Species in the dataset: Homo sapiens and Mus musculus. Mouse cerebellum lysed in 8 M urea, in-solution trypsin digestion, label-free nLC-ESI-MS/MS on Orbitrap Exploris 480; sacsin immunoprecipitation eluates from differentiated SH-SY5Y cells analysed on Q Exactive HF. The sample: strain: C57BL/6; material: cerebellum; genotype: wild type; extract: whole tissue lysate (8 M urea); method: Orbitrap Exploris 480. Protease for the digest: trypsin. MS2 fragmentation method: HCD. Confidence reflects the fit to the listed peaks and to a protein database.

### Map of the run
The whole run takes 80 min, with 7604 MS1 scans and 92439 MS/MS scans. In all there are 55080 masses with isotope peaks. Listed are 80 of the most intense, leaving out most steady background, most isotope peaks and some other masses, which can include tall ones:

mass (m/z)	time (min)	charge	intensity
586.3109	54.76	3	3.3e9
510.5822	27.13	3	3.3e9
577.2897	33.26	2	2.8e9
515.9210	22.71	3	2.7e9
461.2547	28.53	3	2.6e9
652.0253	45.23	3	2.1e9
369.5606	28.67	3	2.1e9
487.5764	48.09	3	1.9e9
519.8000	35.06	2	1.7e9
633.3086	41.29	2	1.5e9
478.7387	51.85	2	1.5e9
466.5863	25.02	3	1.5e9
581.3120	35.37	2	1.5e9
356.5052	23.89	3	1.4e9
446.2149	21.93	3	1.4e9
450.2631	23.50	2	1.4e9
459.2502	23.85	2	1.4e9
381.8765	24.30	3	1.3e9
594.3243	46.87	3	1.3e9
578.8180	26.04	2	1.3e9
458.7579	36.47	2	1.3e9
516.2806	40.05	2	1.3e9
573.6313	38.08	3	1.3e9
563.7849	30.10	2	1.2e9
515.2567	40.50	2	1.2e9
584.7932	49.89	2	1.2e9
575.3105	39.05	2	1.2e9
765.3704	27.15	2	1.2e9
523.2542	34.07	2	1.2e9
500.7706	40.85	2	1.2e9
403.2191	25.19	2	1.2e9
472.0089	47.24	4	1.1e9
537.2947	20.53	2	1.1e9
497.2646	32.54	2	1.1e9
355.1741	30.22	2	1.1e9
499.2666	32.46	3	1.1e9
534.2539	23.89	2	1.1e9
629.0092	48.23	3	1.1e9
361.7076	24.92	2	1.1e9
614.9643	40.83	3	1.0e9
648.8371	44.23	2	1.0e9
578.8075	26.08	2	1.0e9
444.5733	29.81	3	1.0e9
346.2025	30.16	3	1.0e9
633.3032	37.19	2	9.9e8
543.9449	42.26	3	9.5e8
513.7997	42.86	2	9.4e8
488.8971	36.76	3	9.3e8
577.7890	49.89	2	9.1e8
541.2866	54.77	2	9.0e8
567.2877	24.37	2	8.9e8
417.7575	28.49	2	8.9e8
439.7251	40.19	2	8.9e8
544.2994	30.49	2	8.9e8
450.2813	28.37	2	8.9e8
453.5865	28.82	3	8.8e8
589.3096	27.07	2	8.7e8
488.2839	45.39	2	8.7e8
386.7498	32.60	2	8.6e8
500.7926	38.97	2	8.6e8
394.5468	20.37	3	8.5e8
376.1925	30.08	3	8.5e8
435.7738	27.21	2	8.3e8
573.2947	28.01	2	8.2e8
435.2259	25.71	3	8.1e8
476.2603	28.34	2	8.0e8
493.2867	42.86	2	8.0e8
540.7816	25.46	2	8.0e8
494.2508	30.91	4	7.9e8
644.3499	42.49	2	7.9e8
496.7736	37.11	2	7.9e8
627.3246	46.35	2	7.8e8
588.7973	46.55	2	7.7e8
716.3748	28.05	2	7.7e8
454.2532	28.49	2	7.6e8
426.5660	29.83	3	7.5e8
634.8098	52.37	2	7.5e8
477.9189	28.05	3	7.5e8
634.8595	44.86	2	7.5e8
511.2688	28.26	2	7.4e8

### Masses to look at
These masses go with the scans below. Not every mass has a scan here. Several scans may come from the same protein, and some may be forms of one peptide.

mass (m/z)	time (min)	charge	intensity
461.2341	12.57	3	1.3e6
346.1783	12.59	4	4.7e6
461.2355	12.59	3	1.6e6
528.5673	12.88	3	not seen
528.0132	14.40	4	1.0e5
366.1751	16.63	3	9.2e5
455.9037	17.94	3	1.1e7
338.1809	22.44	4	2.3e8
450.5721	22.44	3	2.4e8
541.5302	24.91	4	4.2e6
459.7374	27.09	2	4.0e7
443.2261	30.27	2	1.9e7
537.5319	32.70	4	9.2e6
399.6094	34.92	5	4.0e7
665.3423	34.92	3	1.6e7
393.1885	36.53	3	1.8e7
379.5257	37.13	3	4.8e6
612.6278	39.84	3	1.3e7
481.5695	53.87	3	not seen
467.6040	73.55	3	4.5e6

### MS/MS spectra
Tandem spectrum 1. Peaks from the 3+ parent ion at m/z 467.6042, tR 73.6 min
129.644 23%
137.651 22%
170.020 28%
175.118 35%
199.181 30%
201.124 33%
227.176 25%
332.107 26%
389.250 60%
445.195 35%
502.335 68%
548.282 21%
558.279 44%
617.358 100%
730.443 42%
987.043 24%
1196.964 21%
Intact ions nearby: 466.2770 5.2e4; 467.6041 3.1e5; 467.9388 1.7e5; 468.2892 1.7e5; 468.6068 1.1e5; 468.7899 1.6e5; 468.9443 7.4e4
Annotated peaks:
mz,ion
617.358,y5
502.335,y4
389.250,y3
558.279,b5
730.443,y6
175.118,y1
445.195,b4
201.124,b2
199.181,int(IL-CO)
332.107,int(SDE)
227.176,int(IL)
Proposed peptide: LSDEILIDILTR (confidence 0.99)

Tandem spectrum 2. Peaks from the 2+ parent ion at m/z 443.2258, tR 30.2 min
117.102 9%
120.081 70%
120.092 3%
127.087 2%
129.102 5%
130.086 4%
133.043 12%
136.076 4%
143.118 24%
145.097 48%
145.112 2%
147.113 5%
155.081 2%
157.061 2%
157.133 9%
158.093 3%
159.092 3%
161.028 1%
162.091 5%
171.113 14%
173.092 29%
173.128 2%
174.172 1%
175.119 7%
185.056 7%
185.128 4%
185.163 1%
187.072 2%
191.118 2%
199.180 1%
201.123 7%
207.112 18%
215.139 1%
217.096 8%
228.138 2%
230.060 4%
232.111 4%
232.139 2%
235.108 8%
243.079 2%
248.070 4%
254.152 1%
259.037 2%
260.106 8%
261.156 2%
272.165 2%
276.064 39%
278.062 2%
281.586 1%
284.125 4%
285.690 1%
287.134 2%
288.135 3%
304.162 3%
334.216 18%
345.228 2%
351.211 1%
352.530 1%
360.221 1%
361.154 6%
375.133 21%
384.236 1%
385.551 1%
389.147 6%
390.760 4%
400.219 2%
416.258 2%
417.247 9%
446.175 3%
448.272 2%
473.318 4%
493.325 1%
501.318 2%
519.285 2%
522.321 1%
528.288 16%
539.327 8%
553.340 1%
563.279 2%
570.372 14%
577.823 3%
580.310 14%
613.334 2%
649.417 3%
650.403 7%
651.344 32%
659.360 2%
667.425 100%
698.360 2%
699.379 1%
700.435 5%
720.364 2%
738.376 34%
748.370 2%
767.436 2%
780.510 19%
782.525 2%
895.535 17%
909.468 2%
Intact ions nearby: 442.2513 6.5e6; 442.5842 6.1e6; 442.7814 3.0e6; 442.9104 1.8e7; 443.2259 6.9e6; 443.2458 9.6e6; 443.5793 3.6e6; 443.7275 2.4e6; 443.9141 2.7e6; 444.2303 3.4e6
Annotated peaks:
mz,ion
120.081,immonium F
738.376,y6
651.344,y5
207.112,a2
580.310,y4
417.247,y3
217.096,b2-H2O
235.108,b2
175.119,y1
136.076,immonium Y
288.135,b3-H2O
304.162,y2
158.093,y1-NH3
720.364,y6-H2O
400.219,y3-NH3
287.134,y2-NH3
563.279,y4-NH3
Proposed peptide: FSAYLER (confidence 0.99)
Another precursor seems to contribute: VAVC(+57.02)DIPPRGLK, charge 3, m/z 442.25; its peaks: y1 147.113, b2 171.113, y4 473.318, y5 570.372, y6 667.425, y7 780.510, y8 895.535

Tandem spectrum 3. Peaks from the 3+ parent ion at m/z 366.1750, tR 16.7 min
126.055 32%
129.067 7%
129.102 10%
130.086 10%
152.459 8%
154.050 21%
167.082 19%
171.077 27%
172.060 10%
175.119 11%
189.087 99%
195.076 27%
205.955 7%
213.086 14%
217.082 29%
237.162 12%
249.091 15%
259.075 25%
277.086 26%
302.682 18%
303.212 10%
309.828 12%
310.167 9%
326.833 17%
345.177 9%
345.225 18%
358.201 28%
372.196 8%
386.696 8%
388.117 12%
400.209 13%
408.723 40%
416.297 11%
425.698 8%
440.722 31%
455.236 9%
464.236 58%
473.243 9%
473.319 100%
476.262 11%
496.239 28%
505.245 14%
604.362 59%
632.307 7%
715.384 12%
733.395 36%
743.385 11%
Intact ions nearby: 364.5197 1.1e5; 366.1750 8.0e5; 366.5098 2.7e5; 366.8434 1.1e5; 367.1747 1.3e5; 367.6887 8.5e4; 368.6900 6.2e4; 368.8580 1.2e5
Annotated peaks:
mz,ion
473.319,y4
189.087,a2
604.362,y5
408.723,y7-CH4SO^2
733.395,y6
440.722,y7^2
217.082,b2
358.201,y6-H2O^2
496.239,y8-H2O^2
277.086,int(EM(+15.99))
259.075,int(EM(+15.99)-H2O)
302.682,y5^2
249.091,int(EM(+15.99)-CO)
505.245,y8^2
715.384,y6-H2O
237.162,y4^2
416.297,y3
303.212,y2
130.086,y1-NH3
129.102,y1-H2O
473.243,y8-CH4SO^2
Proposed peptide: SEM(+15.99)EMGLRK (confidence 0.99)

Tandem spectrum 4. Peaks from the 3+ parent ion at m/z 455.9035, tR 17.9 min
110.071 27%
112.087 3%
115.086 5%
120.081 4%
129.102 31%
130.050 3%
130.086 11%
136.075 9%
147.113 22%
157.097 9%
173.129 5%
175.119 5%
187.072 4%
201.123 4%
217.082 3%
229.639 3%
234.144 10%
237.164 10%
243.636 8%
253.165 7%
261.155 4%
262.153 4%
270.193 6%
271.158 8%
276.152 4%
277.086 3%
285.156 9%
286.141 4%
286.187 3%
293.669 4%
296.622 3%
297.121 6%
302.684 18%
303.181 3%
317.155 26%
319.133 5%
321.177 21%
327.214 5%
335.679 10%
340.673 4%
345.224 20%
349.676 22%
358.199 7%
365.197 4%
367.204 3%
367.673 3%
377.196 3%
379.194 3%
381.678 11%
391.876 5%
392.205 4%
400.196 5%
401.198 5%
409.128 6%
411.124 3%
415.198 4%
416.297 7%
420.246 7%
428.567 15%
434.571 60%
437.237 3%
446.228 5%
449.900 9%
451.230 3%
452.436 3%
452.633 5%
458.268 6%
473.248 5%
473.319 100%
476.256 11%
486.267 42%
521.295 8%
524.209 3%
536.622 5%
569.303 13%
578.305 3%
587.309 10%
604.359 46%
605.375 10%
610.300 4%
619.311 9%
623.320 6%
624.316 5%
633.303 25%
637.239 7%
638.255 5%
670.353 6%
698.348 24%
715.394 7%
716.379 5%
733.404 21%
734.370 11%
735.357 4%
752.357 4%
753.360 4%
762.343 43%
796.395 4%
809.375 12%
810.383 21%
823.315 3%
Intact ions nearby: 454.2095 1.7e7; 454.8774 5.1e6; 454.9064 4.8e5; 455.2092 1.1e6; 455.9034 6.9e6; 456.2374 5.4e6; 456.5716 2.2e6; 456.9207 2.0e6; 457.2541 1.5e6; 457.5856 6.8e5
Against scan 3, this peptide measures about 269.19 Da heavier. The peaks in common include that scan's y3, y4, y4^2, y5, y5^2 and y6. Shifted by that mass: scan 3's b2 to 486.267 (b4 here).
Annotated peaks:
mz,ion
473.319,y4
434.571,p-CH4SO^3
604.359,y5
762.343,b6
486.267,b4
129.102,y1-H2O
317.155,b5^2
633.303,b5
698.348,b6-CH4SO
147.113,y1
733.404,y6
302.684,y5^2
569.303,b5-CH4SO
381.678,b6^2
130.086,y1-NH3
237.164,y4^2
449.900,p-H2O^3
243.636,b4^2
358.199,y6-H2O^2
253.165,b2-NH3
715.394,y6-H2O
416.297,y3
458.268,a4
270.193,b2
327.214,int(GLR)
716.379,y6-NH3
610.300,b10^2
367.204,y6^2
217.082,int(SE)
286.187,y2-NH3
277.086,int(EM(+15.99))
112.087,immonium R-NH3
Proposed peptide: LRSEM(+15.99)EMGLRK (confidence 0.99)

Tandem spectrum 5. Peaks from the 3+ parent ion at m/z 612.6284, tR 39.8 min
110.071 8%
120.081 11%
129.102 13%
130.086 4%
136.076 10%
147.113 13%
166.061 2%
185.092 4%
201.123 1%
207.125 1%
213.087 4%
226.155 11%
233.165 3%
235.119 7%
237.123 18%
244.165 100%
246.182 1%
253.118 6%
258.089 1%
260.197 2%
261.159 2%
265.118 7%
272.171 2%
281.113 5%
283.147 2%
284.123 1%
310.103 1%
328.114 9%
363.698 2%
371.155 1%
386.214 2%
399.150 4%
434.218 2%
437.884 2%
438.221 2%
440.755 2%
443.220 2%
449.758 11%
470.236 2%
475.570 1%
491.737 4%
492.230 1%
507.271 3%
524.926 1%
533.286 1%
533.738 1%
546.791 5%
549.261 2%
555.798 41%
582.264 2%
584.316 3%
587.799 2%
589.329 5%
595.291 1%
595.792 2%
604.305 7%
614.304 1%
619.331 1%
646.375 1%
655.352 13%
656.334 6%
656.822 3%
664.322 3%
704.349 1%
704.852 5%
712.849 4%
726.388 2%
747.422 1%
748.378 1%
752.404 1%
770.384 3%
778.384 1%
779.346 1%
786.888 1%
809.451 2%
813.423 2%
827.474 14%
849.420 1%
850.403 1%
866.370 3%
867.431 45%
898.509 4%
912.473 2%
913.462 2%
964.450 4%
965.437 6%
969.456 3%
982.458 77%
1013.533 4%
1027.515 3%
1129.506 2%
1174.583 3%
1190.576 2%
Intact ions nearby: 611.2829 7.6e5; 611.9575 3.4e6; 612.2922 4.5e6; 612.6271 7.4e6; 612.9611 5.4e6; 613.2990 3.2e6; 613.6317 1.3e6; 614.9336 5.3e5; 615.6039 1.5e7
Annotated peaks:
mz,ion
129.102,y1-H2O
147.113,y1
136.076,immonium Y
110.071,immonium H
546.791,b9^2
130.086,y1-NH3
Proposed peptide: EASHRNQLRYSESMK (confidence 0.25) or another sequence or form (confidence 0.75)

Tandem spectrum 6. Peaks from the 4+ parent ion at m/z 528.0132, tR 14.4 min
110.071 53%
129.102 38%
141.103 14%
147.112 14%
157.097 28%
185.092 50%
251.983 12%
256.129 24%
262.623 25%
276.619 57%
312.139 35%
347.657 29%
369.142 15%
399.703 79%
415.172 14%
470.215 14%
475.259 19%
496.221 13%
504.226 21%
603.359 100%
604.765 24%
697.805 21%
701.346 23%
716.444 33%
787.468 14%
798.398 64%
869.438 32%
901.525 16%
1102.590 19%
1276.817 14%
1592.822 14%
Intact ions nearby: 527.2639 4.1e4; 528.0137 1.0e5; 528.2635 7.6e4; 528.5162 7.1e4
Annotated peaks:
mz,ion
603.359,y5
276.619,b4^2
110.071,immonium H
129.102,y1-H2O
312.139,b5^2
716.444,y6
347.657,b6^2
604.765,b11^2
504.226,b9^2
1102.590,y10
901.525,y8
147.112,y1
787.468,y7
415.172,b3
Proposed peptide: HYNHAAANQNSNAISNVRK (confidence 0.99)

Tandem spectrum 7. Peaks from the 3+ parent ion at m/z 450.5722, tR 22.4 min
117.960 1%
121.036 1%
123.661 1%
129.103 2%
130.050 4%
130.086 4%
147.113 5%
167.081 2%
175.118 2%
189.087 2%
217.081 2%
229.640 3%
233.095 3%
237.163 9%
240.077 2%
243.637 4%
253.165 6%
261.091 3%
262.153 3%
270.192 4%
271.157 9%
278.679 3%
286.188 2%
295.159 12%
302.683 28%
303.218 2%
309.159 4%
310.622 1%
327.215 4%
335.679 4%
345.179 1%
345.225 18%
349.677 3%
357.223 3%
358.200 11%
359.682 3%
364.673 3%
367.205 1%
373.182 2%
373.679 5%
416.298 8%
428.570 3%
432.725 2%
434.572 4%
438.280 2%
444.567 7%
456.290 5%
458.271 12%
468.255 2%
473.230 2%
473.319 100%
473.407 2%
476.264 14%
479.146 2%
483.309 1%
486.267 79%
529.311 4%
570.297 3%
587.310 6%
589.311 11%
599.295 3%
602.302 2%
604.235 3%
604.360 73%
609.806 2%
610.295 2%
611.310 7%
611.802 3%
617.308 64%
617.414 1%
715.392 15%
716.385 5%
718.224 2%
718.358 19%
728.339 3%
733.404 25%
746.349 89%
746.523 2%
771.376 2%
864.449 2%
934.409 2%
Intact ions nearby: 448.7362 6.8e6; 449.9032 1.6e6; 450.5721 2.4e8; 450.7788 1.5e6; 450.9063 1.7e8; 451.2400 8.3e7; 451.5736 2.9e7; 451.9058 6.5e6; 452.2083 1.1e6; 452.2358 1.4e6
Relative to scan 4, this peptide measures about 15.99 Da lighter. Recurring here: that scan's y1, y3, y4, y4^2, y5, y5^2, y6 and y6^2. Shifted by that mass, divided by the ion's charge: scan 4's b5 to 617.308, b5^2 to 309.159, b6 to 746.349, b6^2 to 373.679, b10^2 to 602.302.
Annotated peaks:
mz,ion
473.319,y4
746.349,b6
486.267,b4
604.360,y5
617.308,b5
302.683,y5^2
733.404,y6
718.358,a6
715.392,y6-H2O
458.271,a4
589.311,a5
358.200,y6-H2O^2
237.163,y4^2
416.298,y3
444.567,p-H2O^3
253.165,b2-NH3
373.679,b6^2
456.290,y4-NH3
147.113,y1
243.637,b4^2
327.215,int(GLR)
309.159,b5^2
130.086,y1-NH3
270.192,b2
261.091,int(EM)
728.339,b6-H2O
357.223,b3
233.095,int(EM-CO)
599.295,b5-H2O
364.673,b6-H2O^2
609.806,y10-H2O^2
129.103,y1-H2O
610.295,y10-NH3^2
934.409,b8
286.188,y2-NH3
864.449,y7
432.725,y7^2
602.302,b10^2
217.081,int(SE)
468.255,b4-H2O
373.182,int(RSE)
189.087,int(SE-CO)
367.205,y6^2
Proposed peptide: LRSEMEMGLRK (confidence 0.99)

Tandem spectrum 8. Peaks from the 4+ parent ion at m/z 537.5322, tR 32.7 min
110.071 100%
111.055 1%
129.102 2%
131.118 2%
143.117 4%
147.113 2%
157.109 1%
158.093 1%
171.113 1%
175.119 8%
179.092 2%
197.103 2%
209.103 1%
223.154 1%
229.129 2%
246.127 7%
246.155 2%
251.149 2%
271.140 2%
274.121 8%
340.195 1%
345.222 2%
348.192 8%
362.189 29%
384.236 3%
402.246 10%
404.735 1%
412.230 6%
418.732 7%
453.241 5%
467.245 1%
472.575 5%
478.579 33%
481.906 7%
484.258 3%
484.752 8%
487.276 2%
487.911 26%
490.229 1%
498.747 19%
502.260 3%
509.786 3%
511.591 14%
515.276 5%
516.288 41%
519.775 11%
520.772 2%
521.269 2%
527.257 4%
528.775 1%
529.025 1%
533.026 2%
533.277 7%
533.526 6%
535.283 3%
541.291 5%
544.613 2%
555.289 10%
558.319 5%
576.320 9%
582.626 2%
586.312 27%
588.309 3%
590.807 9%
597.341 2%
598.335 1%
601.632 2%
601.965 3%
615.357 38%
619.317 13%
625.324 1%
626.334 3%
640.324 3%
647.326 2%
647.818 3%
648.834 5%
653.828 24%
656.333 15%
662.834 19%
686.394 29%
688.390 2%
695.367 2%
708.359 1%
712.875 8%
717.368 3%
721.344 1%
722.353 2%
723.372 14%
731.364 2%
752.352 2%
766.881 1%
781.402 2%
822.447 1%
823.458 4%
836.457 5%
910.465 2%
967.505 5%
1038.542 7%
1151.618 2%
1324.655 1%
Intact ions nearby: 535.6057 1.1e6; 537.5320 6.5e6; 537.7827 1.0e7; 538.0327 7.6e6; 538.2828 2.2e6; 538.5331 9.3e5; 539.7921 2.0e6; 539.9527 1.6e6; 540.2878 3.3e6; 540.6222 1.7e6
Annotated peaks:
mz,ion
110.071,immonium H
516.288,y5
615.357,y6
686.394,y7
362.189,b6^2
586.312,b5
487.911,b13^3
653.828,b12-H2O^2
498.747,b8^2
662.834,b12^2
656.333,y13^2
723.372,b6
511.591,b14^3
619.317,b11^2
519.775,y11^2
555.289,b9^2
402.246,y4
576.320,y12^2
590.807,b10^2
175.119,y1
712.875,y14^2
274.121,int(LC(+57.02))
1038.542,y11
418.732,b7^2
246.127,int(LC(+57.02)-CO)
533.277,p-NH3^4
533.526,p-NH3^4 iso1
412.230,y8^2
967.505,y10
515.276,b4
558.319,a5
836.457,b7
823.458,y8
143.117,int(AV-CO)
647.818,y13-NH3^2
484.258,y10^2
384.236,b3
601.965,b17^3 iso1
731.364,b13^2
722.353,b13-H2O^2
246.155,y2
544.613,b15^3
1151.618,y12
229.129,y2-NH3
601.632,b17^3
271.140,int(VNG)
533.026,p-H2O^4
781.402,y15^2
345.222,y3
582.626,b16^3
251.149,int(HL)
521.269,y15^3
647.326,y13-H2O^2
1324.655,b12
158.093,y1-NH3
209.103,int(AH)
490.229,b8-NH3^2
766.881,b14^2
171.113,int(AV)
157.109,y1-H2O
223.154,int(HL-CO)
598.335,y6-NH3
Proposed peptide: RINMAHLC(+57.02)IAGSHAVNGVAR (confidence 0.99)

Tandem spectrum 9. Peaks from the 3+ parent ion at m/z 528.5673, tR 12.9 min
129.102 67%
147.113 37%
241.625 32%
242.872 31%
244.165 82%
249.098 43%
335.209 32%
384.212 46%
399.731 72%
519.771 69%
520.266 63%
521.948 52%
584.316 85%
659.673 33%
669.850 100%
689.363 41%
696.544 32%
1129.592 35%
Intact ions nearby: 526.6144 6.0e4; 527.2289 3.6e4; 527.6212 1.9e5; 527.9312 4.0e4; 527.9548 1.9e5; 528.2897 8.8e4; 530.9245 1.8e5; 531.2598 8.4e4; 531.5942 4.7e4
Annotated peaks: none made
Proposed peptide: no reliable match

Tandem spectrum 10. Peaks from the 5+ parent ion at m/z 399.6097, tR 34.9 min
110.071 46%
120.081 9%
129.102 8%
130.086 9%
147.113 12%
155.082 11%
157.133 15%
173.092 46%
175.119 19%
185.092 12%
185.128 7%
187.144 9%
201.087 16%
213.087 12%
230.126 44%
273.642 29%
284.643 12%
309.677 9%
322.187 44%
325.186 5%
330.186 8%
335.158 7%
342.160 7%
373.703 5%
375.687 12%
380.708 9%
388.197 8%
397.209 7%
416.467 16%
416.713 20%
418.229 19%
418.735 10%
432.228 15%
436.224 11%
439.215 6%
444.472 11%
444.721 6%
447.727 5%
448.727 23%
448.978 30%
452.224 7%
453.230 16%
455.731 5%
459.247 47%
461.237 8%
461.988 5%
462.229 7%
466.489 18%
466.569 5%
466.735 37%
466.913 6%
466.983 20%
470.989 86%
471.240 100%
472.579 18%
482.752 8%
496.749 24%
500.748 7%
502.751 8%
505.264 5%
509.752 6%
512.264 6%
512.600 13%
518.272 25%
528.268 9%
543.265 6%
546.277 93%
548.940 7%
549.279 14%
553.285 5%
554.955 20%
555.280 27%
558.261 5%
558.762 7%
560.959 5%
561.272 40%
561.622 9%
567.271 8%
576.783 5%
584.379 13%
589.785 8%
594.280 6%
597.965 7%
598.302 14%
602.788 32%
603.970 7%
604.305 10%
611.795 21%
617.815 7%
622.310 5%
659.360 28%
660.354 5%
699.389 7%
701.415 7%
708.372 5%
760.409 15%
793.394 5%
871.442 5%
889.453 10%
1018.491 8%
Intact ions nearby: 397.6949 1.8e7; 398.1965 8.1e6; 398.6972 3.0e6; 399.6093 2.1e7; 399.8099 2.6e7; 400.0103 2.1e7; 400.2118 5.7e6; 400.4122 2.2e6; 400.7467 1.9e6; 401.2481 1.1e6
Annotated peaks:
mz,ion
546.277,y4
459.247,y3
110.071,immonium H
230.126,y3^2
322.187,y2
561.272,b5-H2O
273.642,y4^2
659.360,y5
518.272,y12^3
175.119,y1
472.579,y11^3
157.133,a2
432.228,b7^2
760.409,y6
512.600,b13^3
436.224,y7-H2O^2
604.305,y14^3 iso1
889.453,y7
528.268,y4-H2O
120.081,immonium F
380.708,y6^2
330.186,y5^2
1018.491,y8
185.128,b2
500.748,y8-H2O^2
617.815,b10^2
603.970,y14^3
509.752,y8^2
560.959,y13^3
553.285,b9^2
708.372,y11^2
871.442,y7-H2O
Proposed peptide: LAEQHRQIEETLSHFR (confidence 0.99)

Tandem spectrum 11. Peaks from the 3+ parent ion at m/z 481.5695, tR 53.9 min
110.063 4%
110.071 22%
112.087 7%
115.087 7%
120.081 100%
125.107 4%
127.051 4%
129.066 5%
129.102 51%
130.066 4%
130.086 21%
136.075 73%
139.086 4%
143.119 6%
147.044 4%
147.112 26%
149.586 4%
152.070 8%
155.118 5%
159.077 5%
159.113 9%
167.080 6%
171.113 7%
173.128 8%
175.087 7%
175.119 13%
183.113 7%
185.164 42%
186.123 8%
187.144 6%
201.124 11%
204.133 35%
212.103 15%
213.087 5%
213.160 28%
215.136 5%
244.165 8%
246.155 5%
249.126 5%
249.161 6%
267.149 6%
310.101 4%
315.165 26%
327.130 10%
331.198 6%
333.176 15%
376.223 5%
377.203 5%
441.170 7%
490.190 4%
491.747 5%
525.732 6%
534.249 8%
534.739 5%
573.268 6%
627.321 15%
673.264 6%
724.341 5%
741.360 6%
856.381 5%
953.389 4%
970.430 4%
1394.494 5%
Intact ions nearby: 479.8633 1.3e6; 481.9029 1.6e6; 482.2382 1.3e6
Annotated peaks:
mz,ion
120.081,immonium F
136.075,immonium Y
129.102,y1-H2O
185.164,a2
204.133,y2
213.160,b2
147.112,y1
315.165,y3-H2O
130.086,y1-NH3
627.321,y5
212.103,int(PN)
333.176,y3
327.130,int(PND)
534.249,y9^2
186.123,y2-H2O
441.170,int(PNDN)
525.732,y9-NH3^2
741.360,y6
376.223,b3
724.341,y6-NH3
856.381,y7
490.190,int(YPND)
953.389,y8-NH3
970.430,y8
Proposed peptide: VLYPNDNFFEGK (confidence 0.99)

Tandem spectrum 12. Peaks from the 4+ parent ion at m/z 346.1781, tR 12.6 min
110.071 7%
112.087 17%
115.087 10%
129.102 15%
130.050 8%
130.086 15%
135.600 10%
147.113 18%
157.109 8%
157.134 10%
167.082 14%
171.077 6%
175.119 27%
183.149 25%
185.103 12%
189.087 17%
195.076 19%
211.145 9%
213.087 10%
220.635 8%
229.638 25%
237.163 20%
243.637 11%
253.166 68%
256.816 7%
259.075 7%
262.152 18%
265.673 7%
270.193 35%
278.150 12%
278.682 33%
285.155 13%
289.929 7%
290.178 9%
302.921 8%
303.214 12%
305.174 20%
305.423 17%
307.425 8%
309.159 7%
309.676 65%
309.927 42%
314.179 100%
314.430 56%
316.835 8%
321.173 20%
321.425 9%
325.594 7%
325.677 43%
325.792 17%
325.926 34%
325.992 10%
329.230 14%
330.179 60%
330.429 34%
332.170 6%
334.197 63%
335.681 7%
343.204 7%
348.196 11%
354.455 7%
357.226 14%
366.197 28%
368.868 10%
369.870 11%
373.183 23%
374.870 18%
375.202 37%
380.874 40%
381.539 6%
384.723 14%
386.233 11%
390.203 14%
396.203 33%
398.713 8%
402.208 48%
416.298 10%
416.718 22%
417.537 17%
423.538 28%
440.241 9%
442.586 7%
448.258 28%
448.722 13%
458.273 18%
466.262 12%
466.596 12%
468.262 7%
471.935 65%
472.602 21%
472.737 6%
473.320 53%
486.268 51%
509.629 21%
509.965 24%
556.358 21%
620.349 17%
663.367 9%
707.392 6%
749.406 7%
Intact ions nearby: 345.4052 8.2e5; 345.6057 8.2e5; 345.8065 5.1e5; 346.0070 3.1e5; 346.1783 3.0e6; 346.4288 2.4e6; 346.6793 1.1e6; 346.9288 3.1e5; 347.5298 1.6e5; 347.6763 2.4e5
Against scan 4, the neutral mass is about 15.99 Da heavier. Recurring here: scan 4's b2, b4, b4^2, y1, y3, y4 and y4^2. Shifted by that mass, divided by the ion's charge: that scan's y5 to 620.349, y6 to 749.406, y6^2 to 375.202.
Annotated peaks:
mz,ion
253.166,b2-NH3
330.179,p-CH4SO^4
473.320,y4
486.268,b4
375.202,y6^2
270.193,b2
330.429,p-CH4SO^4 iso1
423.538,y10^3
366.197,y6-H2O^2
373.183,int(RSE)
416.718,y7-CH4SO^2
556.358,y5-CH4SO
237.163,y4^2
147.113,y1
458.273,a4
112.087,immonium R-NH3
620.349,y5
130.086,y1-NH3
129.102,y1-H2O
357.226,b3
329.230,a3
448.722,y7^2
303.214,y2
243.637,b4^2
135.600,b2^2
416.298,y3
343.204,y6-CH4SO^2
468.262,b4-H2O
749.406,y6
Proposed peptide: LRSEM(+15.99)EM(+15.99)GLRK (confidence 0.99)

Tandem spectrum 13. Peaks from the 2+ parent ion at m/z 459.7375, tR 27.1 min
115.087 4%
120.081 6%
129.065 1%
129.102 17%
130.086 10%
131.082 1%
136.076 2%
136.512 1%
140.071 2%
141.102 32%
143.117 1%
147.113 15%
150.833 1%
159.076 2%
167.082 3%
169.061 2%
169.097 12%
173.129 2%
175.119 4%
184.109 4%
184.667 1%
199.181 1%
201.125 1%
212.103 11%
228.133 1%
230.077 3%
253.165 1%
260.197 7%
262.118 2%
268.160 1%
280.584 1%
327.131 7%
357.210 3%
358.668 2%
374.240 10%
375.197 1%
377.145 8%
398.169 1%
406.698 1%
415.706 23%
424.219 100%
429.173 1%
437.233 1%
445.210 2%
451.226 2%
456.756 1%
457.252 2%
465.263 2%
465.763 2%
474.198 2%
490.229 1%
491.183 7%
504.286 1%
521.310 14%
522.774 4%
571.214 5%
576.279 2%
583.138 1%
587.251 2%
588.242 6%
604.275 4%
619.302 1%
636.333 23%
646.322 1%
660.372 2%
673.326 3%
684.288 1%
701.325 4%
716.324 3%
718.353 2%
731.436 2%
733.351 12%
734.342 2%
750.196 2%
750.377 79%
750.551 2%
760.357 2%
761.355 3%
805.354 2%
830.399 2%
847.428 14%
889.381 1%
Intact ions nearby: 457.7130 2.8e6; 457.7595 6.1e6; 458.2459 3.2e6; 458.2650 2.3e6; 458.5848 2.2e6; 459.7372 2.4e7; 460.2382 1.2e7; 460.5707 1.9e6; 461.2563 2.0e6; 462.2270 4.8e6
Annotated peaks:
mz,ion
424.219,y7^2
750.377,y6
141.102,a2
636.333,y5
415.706,y7-NH3^2
129.102,y1-H2O
147.113,y1
847.428,y7
521.310,y4
733.351,y6-NH3
169.097,b2
212.103,int(PN)
374.240,y3
130.086,y1-NH3
377.145,int(NDF)
327.131,int(PND)
260.197,y2
120.081,immonium F
588.242,int(PNDFN)
701.325,int(PNDFNL)
184.109,int(PN-CO)
230.077,int(ND)
357.210,y3-NH3
474.198,int(PNDF)
262.118,int(FN)
830.399,y7-NH3
451.226,p-NH3^2
504.286,y4-NH3
619.302,y5-NH3
490.229,int(DFNL)
228.133,int(NL)
398.169,b4
Proposed peptide: APNDFNLK (confidence 0.99)

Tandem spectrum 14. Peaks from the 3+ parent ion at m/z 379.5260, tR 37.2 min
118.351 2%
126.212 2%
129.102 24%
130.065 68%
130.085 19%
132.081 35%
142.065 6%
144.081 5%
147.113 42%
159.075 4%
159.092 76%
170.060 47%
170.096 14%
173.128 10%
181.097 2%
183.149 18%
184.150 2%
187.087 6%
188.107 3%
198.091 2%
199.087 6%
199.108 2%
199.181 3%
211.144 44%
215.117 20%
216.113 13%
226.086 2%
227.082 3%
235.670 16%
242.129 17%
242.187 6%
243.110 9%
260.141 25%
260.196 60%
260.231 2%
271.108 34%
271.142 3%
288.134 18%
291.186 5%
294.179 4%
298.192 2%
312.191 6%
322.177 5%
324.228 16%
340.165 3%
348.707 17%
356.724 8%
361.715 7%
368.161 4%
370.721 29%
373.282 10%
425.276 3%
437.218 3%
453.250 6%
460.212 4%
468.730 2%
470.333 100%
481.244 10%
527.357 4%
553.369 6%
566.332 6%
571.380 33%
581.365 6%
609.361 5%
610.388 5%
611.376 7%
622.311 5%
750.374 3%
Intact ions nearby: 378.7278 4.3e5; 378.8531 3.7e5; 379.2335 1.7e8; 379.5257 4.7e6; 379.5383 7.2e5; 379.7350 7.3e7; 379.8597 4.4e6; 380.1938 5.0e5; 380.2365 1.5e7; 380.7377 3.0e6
Annotated peaks: none made
Proposed peptide: unknown

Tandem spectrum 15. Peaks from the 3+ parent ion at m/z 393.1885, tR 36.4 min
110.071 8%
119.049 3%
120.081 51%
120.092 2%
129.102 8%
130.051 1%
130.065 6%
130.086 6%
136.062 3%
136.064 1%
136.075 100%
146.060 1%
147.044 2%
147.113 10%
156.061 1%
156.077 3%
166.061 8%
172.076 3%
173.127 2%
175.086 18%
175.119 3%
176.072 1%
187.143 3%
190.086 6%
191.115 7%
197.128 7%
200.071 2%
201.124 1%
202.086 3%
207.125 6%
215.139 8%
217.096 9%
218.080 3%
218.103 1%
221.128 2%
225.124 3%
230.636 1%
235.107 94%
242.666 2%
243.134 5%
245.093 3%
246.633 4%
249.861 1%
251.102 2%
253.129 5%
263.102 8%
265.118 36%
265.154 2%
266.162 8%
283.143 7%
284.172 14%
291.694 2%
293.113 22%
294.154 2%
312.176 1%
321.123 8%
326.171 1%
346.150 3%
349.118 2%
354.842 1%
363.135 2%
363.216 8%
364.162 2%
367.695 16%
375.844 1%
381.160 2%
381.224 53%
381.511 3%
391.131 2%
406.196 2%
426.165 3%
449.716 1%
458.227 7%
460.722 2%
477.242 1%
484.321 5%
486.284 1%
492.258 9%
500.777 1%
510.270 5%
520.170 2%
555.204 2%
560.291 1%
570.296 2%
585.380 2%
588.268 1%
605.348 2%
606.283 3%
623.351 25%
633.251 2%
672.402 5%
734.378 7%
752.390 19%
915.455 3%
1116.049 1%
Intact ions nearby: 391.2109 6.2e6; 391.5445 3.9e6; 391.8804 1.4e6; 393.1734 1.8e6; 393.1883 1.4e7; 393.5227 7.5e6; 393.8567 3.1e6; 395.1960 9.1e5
Annotated peaks:
mz,ion
136.075,immonium Y
235.107,a2
381.224,y3
120.081,immonium F
265.118,int(YE-CO)
623.351,y5
293.113,int(YE)
752.390,y6
367.695,y6-H2O^2
284.172,y2
147.113,y1
492.258,y4-H2O
263.102,b2
110.071,immonium H
129.102,y1-H2O
215.139,int(EL-CO)
266.162,y2-H2O
363.216,y3-H2O
734.378,y6-H2O
458.227,y7^2
191.115,y3^2
130.086,y1-NH3
510.270,y4
243.134,int(EL)
246.633,y4-H2O^2
245.093,b2-H2O
426.165,b3
225.124,int(EL-H2O)
346.150,int(EPH-H2O)
915.455,y7
406.196,int(YEL)
364.162,int(EPH)
555.204,b4
605.348,y5-H2O
477.242,int(LEPH)
312.176,y5^2
449.716,y7-NH3^2
Proposed peptide: DFYELEPHK (confidence 0.99)

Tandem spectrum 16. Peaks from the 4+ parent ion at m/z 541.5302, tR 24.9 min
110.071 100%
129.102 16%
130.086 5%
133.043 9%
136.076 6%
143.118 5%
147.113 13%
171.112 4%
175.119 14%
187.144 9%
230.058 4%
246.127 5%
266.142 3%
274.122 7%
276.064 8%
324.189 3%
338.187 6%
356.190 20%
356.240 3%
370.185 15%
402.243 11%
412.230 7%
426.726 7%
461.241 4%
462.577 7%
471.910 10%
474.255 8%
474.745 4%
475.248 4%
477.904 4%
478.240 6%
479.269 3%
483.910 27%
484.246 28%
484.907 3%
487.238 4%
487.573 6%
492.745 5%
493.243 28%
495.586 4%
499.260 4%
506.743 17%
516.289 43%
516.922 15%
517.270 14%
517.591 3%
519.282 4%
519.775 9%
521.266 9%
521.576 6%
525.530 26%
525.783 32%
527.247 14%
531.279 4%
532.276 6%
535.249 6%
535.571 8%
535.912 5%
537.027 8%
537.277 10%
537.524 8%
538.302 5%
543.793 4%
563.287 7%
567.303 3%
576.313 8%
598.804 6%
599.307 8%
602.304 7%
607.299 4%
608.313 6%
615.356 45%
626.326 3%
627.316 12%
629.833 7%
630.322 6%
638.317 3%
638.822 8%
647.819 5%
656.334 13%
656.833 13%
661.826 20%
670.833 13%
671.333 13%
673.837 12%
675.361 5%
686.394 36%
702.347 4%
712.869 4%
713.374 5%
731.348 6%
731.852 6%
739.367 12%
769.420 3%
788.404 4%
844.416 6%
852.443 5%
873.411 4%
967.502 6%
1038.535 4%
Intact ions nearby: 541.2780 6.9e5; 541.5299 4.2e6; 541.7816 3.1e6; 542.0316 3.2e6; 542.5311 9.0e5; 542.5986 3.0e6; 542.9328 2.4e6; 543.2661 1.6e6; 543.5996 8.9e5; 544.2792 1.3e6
Against scan 8, this peptide measures about 15.99 Da heavier. The peaks in common include scan 8's y8^2, y10, y11, y11^2, y12^2, y13^2, y14^2 and y15^3. Shifted by that mass, divided by the ion's charge: scan 8's b4 to 531.279, b5 to 602.304, b6 to 739.367, b6^2 to 370.185, b7 to 852.443.
Annotated peaks:
mz,ion
110.071,immonium H
615.356,y6
516.289,y5
686.394,y7
525.783,p-CH4SO^4 iso1
493.243,b13^3
525.530,p-CH4SO^4
661.826,b12-H2O^2
506.743,b8^2
370.185,b6^2
516.922,b14^3
175.119,y1
671.333,b12^2 iso1
670.833,b12^2
656.833,y13^2 iso1
656.334,y13^2
739.367,b6
627.316,b11^2
402.243,y4
537.277,p-NH3^4
133.043,immonium C(cam)
521.266,y15^3
519.775,y11^2
599.307,b10^2 iso1
576.313,y12^2
537.524,p-NH3^4 iso1
537.027,p-H2O^4
563.287,b9^2
274.122,int(LC(+57.02))
412.230,y8^2
602.304,b5
426.726,b7^2
598.804,b10^2
967.502,y10
143.118,int(AV-CO)
852.443,b7
713.374,y14^2 iso1
246.127,int(LC(+57.02)-CO)
647.819,y13-NH3^2
712.869,y14^2
475.248,y10-H2O^2
531.279,b4
1038.535,y11
499.260,y5-NH3
171.112,int(AV)
266.142,b4^2
567.303,y12-H2O^2
356.240,a3
Proposed peptide: RINM(+15.99)AHLC(+57.02)IAGSHAVNGVAR (confidence 0.99)

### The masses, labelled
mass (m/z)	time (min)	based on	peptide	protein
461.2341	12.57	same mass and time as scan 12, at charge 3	LRSEM(+15.99)EM(+15.99)GLRK	Hk1
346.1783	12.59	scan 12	LRSEM(+15.99)EM(+15.99)GLRK	Hk1
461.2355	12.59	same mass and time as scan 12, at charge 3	LRSEM(+15.99)EM(+15.99)GLRK	Hk1
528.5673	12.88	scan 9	unassigned	-
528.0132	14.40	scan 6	HYNHAAANQNSNAISNVRK	Usp6nl
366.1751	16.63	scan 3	SEM(+15.99)EMGLRK	Hk1
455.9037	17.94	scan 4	LRSEM(+15.99)EMGLRK	Hk1
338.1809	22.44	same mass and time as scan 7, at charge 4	LRSEMEMGLRK	Hk1
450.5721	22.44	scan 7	LRSEMEMGLRK	Hk1
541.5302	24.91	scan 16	RINM(+15.99)AHLC(+57.02)IAGSHAVNGVAR	Pygm
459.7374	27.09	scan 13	APNDFNLK	Pygm
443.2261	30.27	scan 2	FSAYLER	Pygm
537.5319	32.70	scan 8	RINMAHLC(+57.02)IAGSHAVNGVAR	Pygm
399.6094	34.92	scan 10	LAEQHRQIEETLSHFR	Hk1
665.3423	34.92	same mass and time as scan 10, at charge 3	LAEQHRQIEETLSHFR	Hk1
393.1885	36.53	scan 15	DFYELEPHK	Pygm
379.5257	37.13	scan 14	unassigned	-
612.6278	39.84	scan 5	EASHRNQLRYSESMK (only a guess)	-
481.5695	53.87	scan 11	VLYPNDNFFEGK	Pygm (or a close relative)
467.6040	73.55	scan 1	LSDEILIDILTR	Hk1

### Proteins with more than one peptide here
- Scans 1, 3, 4, 7, 10 and 12: 4 peptides of Hexokinase-1 (Hk1, P17710). These scans cover residues 87-98, 519-534 and 547-557 of its 974 residues.
- Scans 2, 8, 11, 13, 15 and 16: 5 peptides of Glycogen phosphorylase, muscle form (Pygm, Q9WUB3). These scans cover residues 249-256, 279-290, 439-458, 471-479 and 546-552 of its 842 residues. 1 of the peptides could also come from a close relative.